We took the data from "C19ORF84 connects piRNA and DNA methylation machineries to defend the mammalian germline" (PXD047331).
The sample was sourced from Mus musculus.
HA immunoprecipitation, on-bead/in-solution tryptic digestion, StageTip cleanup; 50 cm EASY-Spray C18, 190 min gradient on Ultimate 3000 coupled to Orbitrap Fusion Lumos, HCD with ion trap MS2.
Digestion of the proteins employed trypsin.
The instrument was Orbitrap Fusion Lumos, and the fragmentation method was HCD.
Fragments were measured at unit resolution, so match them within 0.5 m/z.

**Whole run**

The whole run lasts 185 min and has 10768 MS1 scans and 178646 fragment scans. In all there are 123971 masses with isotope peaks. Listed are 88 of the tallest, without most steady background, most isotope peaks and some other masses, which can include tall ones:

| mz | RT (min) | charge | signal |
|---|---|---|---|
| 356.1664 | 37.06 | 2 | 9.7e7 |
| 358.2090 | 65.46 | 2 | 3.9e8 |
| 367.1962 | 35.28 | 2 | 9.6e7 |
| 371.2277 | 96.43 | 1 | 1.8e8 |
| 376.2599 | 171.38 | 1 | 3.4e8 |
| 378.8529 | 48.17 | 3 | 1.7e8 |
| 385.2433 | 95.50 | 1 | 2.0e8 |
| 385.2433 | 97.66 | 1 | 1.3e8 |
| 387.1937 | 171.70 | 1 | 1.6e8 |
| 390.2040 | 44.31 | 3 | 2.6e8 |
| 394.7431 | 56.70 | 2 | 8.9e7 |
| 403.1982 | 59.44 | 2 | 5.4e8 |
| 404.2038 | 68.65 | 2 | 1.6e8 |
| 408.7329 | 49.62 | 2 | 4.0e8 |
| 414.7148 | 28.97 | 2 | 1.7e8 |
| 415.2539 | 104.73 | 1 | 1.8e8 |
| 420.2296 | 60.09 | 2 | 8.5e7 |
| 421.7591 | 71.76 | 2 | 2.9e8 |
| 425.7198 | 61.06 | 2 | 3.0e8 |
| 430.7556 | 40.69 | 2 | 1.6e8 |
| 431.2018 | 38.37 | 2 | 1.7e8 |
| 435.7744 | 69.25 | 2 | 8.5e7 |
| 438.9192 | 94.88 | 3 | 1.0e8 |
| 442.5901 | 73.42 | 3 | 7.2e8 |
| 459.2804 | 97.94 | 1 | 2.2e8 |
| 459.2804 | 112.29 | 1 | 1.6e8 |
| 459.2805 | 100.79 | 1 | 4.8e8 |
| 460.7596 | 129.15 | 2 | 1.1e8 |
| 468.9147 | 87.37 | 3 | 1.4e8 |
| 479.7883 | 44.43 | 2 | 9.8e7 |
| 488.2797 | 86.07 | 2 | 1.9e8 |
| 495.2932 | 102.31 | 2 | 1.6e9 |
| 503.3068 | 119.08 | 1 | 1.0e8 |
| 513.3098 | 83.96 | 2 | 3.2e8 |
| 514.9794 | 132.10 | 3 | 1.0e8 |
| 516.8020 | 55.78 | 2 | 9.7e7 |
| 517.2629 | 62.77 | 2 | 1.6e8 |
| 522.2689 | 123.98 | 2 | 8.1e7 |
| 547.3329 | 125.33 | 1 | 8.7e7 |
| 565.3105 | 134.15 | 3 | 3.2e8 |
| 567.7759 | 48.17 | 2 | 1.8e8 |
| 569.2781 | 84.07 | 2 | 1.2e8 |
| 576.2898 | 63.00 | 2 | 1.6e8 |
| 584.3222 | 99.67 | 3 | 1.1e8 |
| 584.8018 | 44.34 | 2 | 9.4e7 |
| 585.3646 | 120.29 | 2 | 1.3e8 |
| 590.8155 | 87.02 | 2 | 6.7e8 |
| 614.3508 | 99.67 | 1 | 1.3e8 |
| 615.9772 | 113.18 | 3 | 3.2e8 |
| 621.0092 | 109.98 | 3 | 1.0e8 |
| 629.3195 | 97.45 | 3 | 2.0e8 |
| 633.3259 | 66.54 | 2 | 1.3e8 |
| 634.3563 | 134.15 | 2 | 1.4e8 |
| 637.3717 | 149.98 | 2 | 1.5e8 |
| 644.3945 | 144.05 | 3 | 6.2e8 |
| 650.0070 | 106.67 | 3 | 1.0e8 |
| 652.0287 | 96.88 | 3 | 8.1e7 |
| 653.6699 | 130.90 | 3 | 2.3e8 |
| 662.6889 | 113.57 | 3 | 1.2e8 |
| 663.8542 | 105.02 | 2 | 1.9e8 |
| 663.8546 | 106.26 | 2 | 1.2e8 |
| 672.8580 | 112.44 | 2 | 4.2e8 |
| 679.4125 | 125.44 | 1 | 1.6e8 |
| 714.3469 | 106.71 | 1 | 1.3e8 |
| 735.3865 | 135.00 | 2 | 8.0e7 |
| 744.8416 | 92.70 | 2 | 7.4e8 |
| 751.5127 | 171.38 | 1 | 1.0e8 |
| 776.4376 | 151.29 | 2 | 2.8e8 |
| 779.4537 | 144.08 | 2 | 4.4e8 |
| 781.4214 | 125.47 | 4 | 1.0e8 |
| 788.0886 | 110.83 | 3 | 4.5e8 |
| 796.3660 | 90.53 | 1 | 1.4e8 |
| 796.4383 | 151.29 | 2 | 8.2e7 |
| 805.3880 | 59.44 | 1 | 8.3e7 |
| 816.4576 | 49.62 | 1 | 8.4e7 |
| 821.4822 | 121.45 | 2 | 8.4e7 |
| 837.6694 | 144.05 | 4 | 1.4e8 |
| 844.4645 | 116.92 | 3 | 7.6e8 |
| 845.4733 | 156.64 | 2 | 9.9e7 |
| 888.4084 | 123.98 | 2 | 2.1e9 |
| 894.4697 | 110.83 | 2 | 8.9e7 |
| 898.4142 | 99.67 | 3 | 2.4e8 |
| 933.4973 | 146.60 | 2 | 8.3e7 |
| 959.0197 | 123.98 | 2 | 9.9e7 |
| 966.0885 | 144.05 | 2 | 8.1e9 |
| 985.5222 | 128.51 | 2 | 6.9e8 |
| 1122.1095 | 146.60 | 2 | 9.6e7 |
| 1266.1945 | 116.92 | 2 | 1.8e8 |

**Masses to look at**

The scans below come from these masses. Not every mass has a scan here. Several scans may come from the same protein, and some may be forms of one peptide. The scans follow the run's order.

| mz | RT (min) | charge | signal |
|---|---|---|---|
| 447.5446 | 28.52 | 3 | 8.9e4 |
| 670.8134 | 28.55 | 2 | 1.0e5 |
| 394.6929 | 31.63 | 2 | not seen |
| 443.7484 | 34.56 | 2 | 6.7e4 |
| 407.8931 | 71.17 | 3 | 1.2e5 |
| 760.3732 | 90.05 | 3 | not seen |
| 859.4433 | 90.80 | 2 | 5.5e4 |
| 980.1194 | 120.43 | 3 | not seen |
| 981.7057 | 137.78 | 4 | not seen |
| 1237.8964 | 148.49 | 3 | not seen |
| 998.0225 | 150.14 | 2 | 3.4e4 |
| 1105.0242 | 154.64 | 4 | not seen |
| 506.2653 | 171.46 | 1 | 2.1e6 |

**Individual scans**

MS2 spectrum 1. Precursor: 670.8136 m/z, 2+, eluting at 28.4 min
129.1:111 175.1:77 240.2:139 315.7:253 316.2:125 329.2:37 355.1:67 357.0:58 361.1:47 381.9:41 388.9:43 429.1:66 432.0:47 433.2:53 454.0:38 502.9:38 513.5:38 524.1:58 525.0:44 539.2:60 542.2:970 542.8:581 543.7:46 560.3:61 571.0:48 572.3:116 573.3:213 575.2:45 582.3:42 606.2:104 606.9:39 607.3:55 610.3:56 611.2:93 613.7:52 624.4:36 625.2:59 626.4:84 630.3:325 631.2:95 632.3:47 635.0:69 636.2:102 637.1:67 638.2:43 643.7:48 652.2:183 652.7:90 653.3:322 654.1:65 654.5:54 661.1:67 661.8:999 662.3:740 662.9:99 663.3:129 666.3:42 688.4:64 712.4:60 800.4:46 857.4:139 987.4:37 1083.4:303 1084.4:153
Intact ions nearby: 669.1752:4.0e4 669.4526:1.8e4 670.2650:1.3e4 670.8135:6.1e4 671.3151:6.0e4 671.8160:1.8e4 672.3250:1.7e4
First choice: EKPEGHGQSSER 0.99
Protein: Nuclear speckle splicing regulatory protein 1 (Nsrp1, Q5NCR9)
Ion assignments: 175.1 -> y_1 | 240.2 -> b_2-H2O | 355.1 -> b_3 | 524.1 -> b_5-NH3 | 542.2 -> y_10++ | 606.2 -> y_5 | 661.8 -> p-H2O++ | 663.3 -> y_6 | 800.4 -> y_7 | 857.4 -> y_8 | 1083.4 -> y_10 | 1084.4 -> y_10 isotope

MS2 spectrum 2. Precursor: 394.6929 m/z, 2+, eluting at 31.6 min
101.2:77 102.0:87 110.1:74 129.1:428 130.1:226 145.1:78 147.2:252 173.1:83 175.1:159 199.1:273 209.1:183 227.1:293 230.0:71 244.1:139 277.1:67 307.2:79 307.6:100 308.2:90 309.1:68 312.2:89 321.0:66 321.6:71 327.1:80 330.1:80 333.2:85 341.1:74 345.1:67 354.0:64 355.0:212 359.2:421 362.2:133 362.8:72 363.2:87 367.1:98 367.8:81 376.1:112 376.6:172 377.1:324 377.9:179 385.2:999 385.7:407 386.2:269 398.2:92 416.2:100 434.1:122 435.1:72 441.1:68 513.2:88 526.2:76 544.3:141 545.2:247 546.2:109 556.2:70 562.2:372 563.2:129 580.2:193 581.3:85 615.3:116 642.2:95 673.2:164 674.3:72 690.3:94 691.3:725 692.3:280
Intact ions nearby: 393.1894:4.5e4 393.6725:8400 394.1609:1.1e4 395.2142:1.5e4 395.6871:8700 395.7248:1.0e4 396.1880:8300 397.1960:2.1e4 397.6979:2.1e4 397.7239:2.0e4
First choice: EPQGETK 0.50; else PEQGETK 0.30; else PQETADK 0.05; else EPEASQK 0.05
Protein: Rho guanine nucleotide exchange factor 3 (Arhgef3, Q91X46), if the peptide is right
Ion assignments (first sequence): 102.0 -> a_1 | 129.1 -> y_1-H2O | 147.2 -> y_1 | 199.1 -> a_2 | 209.1 -> b_2-H2O | 227.1 -> b_2 | 230.0 -> y_2-H2O | 327.1 -> a_3 | 330.1 -> y_6++ | 355.0 -> b_3 | 377.1 -> y_3 | 385.7 -> p-H2O++ | 416.2 -> y_4-H2O | 434.1 -> y_4 | 544.3 -> y_5-H2O | 545.2 -> y_5-NH3 | 546.2 -> y_5-NH3 isotope | 562.2 -> y_5 | 563.2 -> y_5 isotope | 642.2 -> b_6

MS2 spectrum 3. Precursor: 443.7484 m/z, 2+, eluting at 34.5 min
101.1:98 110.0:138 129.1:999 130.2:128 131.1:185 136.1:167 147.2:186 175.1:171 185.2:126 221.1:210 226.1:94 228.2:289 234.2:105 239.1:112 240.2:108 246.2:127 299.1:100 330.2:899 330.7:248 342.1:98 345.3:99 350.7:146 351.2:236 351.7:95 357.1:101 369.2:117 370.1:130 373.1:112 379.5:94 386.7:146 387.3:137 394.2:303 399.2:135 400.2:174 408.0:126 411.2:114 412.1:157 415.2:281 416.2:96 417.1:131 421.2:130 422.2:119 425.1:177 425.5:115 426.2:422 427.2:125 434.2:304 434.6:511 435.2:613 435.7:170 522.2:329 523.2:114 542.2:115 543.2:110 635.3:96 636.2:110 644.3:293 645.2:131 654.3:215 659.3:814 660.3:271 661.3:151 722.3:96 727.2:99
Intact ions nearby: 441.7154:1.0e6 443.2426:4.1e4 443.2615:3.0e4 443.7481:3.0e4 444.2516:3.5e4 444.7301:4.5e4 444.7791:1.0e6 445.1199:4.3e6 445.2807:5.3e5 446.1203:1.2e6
First choice: unidentified

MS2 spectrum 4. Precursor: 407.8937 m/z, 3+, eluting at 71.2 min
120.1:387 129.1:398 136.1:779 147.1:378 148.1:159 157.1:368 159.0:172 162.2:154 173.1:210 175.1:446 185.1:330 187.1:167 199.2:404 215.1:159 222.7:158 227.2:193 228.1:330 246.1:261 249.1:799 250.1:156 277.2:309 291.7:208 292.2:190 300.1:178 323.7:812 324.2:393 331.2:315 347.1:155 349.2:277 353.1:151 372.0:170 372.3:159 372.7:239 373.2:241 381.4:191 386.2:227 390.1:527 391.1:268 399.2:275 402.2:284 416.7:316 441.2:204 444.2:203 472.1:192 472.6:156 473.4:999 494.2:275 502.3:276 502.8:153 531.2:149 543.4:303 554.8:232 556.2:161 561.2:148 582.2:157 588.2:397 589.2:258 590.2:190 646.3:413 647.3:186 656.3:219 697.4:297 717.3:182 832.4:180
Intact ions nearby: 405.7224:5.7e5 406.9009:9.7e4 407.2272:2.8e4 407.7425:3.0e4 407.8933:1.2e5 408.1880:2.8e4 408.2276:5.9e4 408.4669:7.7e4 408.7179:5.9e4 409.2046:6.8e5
First choice: LYLADPM[Oxidation]KVR 0.99
Protein: Signal recognition particle 9 kDa protein (Srp9, P49962)
Ion assignments: 136.1 -> Y immonium | 157.1 -> y_1-H2O | 175.1 -> y_1 | 249.1 -> a_2 | 277.2 -> b_2 | 323.7 -> y_5++ | 381.4 -> y_6++ | 390.1 -> b_3 | 402.2 -> y_3 | 416.7 -> y_7++ | 473.4 -> y_8++ | 554.8 -> y_9++ | 646.3 -> y_5 | 647.3 -> y_5 isotope | 832.4 -> y_7

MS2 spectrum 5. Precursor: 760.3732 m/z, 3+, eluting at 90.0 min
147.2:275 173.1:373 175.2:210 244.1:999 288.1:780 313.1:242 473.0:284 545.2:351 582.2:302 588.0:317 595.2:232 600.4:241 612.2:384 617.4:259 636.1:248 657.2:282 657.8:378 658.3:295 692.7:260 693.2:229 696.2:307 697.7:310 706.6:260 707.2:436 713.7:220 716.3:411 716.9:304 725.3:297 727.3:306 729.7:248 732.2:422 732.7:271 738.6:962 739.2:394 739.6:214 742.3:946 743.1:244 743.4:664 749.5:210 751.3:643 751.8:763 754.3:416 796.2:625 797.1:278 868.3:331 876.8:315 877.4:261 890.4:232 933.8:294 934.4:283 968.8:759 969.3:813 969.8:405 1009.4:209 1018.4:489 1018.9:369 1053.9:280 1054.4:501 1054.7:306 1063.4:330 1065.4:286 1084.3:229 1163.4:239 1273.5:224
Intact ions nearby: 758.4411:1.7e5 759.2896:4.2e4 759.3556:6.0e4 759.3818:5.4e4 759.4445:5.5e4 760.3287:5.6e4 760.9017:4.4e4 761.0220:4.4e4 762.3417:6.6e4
First choice: TAAVALQEEREDAVALC[Carbamidomethyl]SM[Oxidation]AK 0.99
Protein: Isobutyryl-CoA dehydrogenase, mitochondrial (Acad8, Q9D7B6)
Ion assignments: 147.2 -> y_1 | 173.1 -> b_2 | 244.1 -> b_3 | 595.2 -> y_5-NH3 | 612.2 -> y_5 | 657.8 -> b_12++ | 692.7 -> b_13++ | 725.3 -> y_6 | 742.3 -> b_14++ | 754.3 -> p-H2O+++ | 796.2 -> y_7 | 797.1 -> y_7 isotope | 876.8 -> y_15++ | 933.8 -> y_16++ | 969.3 -> y_17++ | 1018.4 -> y_18++ | 1054.4 -> y_19++

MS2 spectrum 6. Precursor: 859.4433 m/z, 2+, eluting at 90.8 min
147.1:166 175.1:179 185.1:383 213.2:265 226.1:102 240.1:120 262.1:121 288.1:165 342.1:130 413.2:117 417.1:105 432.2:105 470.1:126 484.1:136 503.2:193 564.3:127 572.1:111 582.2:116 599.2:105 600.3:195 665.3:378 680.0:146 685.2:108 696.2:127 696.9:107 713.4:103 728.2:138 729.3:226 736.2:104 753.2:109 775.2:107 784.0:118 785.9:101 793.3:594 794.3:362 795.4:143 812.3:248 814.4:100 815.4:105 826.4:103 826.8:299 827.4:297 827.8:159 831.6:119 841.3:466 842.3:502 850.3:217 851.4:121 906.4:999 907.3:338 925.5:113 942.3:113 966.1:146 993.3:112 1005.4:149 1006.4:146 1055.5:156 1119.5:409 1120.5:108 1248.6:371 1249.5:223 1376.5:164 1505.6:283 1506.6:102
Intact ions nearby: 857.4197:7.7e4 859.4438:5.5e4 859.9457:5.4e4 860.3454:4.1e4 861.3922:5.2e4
First choice: IVEQENVIQTM[Oxidation]ELR 0.99
Protein: Sorting nexin-8 (Snx8, Q8CFD4)
Ion assignments: 175.1 -> y_1 | 185.1 -> a_2 | 213.2 -> b_2 | 288.1 -> y_2 | 342.1 -> b_3 | 417.1 -> y_3 | 470.1 -> b_4 | 503.2 -> y_8++ | 564.3 -> y_4 | 582.2 -> b_5-NH3 | 599.2 -> b_5 | 665.3 -> y_5 | 685.2 -> a_6 | 713.4 -> b_6 | 753.2 -> y_12++ | 793.3 -> y_6 | 794.3 -> y_6 isotope | 812.3 -> b_7 | 850.3 -> p-H2O++ | 906.4 -> y_7 | 907.3 -> y_7 isotope | 925.5 -> b_8 | 1005.4 -> y_8 | 1119.5 -> y_9 | 1120.5 -> y_9 isotope | 1248.6 -> y_10 | 1249.5 -> y_10 isotope | 1376.5 -> y_11 | 1505.6 -> y_12 | 1506.6 -> y_12 isotope

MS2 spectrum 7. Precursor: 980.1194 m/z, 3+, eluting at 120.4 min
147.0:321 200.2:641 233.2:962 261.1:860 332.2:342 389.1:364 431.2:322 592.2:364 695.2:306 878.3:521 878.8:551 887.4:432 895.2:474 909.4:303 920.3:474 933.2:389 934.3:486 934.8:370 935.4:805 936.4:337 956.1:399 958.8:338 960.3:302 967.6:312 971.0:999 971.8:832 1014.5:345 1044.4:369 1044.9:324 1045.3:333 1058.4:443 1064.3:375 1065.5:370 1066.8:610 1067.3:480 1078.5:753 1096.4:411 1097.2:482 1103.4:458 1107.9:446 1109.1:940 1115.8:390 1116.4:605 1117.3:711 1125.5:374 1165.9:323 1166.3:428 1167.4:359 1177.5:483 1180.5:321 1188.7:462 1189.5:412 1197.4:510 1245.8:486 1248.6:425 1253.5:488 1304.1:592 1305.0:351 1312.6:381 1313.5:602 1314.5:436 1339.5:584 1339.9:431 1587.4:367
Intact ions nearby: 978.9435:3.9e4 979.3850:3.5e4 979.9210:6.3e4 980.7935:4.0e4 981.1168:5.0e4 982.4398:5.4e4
First choice: LFATEEC[Carbamidomethyl]FAIC[Carbamidomethyl]NQALQM[Oxidation]HGGYGYLK as its M+1 isotope 0.50; else LFATEEC[Carbamidomethyl]FAIC[Carbamidomethyl]N[Deamidated]QALQM[Oxidation]HGGYGYLK 0.15
The 1 Da shift has two readings: isotope or deamidation.
Protein: Isobutyryl-CoA dehydrogenase, mitochondrial (Acad8, Q9D7B6), if the peptide is right
Ion assignments (first sequence): 147.0 -> y_1 | 233.2 -> a_2 | 261.1 -> b_2 | 332.2 -> b_3 | 878.8 -> y_15++ | 935.4 -> y_16++ | 1044.4 -> y_18++ | 1188.7 -> y_20++ | 1253.5 -> y_21++ | 1339.9 -> b_23++

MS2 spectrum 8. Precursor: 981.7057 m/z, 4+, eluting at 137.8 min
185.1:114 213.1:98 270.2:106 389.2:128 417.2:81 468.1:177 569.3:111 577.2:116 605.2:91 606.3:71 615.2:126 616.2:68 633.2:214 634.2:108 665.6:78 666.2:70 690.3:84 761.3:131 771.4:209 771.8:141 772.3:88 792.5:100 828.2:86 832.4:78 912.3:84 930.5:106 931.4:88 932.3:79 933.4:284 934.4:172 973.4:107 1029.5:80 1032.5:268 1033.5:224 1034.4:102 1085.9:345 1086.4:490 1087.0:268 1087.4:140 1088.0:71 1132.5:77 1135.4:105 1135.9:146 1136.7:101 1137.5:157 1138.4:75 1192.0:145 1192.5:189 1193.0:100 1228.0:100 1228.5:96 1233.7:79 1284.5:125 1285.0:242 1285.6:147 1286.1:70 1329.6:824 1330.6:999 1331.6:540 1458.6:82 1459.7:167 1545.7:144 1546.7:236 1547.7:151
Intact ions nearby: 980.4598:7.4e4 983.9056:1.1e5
First choice: TM[Oxidation]M[Oxidation]AC[Carbamidomethyl]GGSIQTSVNALVPDVLGHC[Carbamidomethyl]QVFEETQIGGER 0.60; else VPSMGAMNAAPLDFGFSC[Carbamidomethyl]PRYGKMC[Carbamidomethyl]AWC[Carbamidomethyl]AQGLFLI 0.10
More than one peptide fits the precursor and some of the fragments.
Protein: T-complex protein 1 subunit eta (Cct7, P80313), if the peptide is right
Ion assignments (first sequence): 666.2 -> b_6-H2O | 828.2 -> b_8 | 930.5 -> y_16++ | 1086.4 -> y_19++ | 1135.9 -> y_20++ | 1192.5 -> y_21++ | 1228.0 -> y_22++ | 1285.0 -> y_23++ | 1330.6 -> b_25++

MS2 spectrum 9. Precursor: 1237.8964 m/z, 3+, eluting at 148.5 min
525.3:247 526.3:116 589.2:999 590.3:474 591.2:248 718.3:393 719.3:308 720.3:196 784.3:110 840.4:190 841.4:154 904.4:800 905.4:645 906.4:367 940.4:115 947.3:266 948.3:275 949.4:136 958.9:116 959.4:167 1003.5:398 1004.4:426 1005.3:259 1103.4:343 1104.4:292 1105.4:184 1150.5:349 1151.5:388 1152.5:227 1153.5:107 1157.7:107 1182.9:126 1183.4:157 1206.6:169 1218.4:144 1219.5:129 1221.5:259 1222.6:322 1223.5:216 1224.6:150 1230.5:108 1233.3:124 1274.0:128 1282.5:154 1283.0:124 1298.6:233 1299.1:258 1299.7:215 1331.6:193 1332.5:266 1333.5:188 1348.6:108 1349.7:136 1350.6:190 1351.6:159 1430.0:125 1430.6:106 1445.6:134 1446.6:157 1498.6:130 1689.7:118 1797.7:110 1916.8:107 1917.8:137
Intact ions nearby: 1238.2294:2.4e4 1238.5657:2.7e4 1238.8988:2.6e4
First choice: HAQGGM[Oxidation]WYGVDINNENIADNFQAFVWEPAM[Oxidation]VR 0.90
Protein: T-complex protein 1 subunit eta (Cct7, P80313)
Ion assignments: 589.2 -> y_5 | 590.3 -> y_5 isotope | 718.3 -> y_6 | 784.3 -> b_7 | 904.4 -> y_7 | 947.3 -> b_8 | 958.9 -> b_17++ | 1003.5 -> y_8 | 1004.4 -> b_9 | 1005.3 -> b_9 isotope | 1103.4 -> b_10 | 1104.4 -> b_10 isotope | 1150.5 -> y_9 | 1218.4 -> b_11 | 1219.5 -> b_11 isotope | 1221.5 -> y_10 | 1331.6 -> b_12 | 1332.5 -> y_11-NH3 | 1333.5 -> y_11-NH3 isotope | 1349.7 -> y_11 | 1445.6 -> b_13

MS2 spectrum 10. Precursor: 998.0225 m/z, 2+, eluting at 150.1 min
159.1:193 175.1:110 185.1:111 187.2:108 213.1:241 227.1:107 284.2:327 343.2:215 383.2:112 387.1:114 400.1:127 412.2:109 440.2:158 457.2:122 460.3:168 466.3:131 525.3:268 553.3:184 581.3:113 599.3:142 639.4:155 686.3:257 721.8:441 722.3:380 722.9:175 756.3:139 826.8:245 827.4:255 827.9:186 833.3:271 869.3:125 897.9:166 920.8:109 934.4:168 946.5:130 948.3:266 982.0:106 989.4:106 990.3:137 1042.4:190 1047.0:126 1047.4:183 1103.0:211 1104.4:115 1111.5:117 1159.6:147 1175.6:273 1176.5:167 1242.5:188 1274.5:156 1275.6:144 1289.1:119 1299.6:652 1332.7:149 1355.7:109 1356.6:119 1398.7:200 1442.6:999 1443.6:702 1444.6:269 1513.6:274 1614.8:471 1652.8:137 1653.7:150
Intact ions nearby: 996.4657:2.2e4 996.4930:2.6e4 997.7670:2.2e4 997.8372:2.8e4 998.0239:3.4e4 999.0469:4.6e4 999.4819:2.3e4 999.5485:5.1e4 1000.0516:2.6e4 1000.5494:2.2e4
First choice: VGWPLPAVQVDFPEGIDR 0.99
Protein: DEAH (Asp-Glu-Ala-His) box polypeptide 37 (Dhx37, Q6NZL1)
Ion assignments: 159.1 -> W immonium | 175.1 -> y_1 | 343.2 -> b_3 | 412.2 -> a_4 | 440.2 -> b_4 | 460.3 -> y_4 | 525.3 -> a_5 | 553.3 -> b_5 | 686.3 -> y_6 | 721.8 -> y_13++ | 826.8 -> y_15++ | 833.3 -> y_7 | 948.3 -> y_8 | 1047.4 -> y_9 or b_10 | 1175.6 -> y_10 | 1176.5 -> y_10 isotope | 1274.5 -> y_11 | 1275.6 -> y_11 isotope | 1442.6 -> y_13 | 1443.6 -> y_13 isotope | 1652.8 -> y_15 | 1653.7 -> y_15 isotope

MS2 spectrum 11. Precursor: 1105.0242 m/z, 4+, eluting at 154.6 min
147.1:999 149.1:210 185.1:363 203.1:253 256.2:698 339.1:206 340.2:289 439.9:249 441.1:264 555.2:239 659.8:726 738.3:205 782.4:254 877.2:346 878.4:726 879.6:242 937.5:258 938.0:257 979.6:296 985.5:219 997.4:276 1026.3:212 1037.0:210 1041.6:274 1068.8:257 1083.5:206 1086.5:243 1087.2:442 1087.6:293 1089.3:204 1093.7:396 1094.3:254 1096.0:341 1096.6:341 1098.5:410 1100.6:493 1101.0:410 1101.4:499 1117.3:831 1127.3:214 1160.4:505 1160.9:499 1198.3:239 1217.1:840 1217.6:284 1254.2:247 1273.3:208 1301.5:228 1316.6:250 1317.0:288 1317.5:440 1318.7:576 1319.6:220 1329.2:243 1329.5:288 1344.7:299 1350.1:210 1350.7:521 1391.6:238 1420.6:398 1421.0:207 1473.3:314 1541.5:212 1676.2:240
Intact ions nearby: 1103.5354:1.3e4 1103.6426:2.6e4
First choice: ALALTGNQGIEAAM[Oxidation]DWLM[Oxidation]EHEDDPDVDEPLETPLSHVLGR 0.90
Protein: UBX domain-containing protein 1 (Ubxn1, Q922Y1)
Ion assignments: 185.1 -> b_2 | 256.2 -> b_3 | 439.9 -> y_8++ | 878.4 -> y_8 | 937.5 -> y_17++ | 979.6 -> y_9 | 1100.6 -> p-H2O++++ | 1117.3 -> y_20++ or y_29+++ | 1160.4 -> y_30+++ | 1217.1 -> y_32+++ | 1316.6 -> y_35+++ | 1318.7 -> y_12 | 1319.6 -> y_12 isotope | 1350.7 -> y_36+++ | 1473.3 -> y_25++

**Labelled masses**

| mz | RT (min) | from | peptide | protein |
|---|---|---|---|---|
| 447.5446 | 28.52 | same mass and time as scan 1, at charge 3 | EKPEGHGQSSER | Nsrp1 |
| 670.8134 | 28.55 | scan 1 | EKPEGHGQSSER | Nsrp1 |
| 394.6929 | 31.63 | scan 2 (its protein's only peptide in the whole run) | EPQGETK (uncertain) | Arhgef3, if the peptide is right (rests on one peptide) |
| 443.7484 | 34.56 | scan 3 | not assigned | - |
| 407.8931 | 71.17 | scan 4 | LYLADPM[Oxidation]KVR | Srp9 |
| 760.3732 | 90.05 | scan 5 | TAAVALQEEREDAVALC[Carbamidomethyl]SM[Oxidation]AK | Acad8 |
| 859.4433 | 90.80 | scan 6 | IVEQENVIQTM[Oxidation]ELR | Snx8 |
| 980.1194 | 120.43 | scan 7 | LFATEEC[Carbamidomethyl]FAIC[Carbamidomethyl]NQALQM[Oxidation]HGGYGYLK as its M+1 isotope (uncertain) | Acad8, if the peptide is right |
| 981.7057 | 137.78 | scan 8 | TM[Oxidation]M[Oxidation]AC[Carbamidomethyl]GGSIQTSVNALVPDVLGHC[Carbamidomethyl]QVFEETQIGGER (uncertain) | Cct7, if the peptide is right |
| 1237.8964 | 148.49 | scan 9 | HAQGGM[Oxidation]WYGVDINNENIADNFQAFVWEPAM[Oxidation]VR | Cct7 |
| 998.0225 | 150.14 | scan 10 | VGWPLPAVQVDFPEGIDR | Dhx37 |
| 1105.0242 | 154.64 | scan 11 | ALALTGNQGIEAAM[Oxidation]DWLM[Oxidation]EHEDDPDVDEPLETPLSHVLGR | Ubxn1 |
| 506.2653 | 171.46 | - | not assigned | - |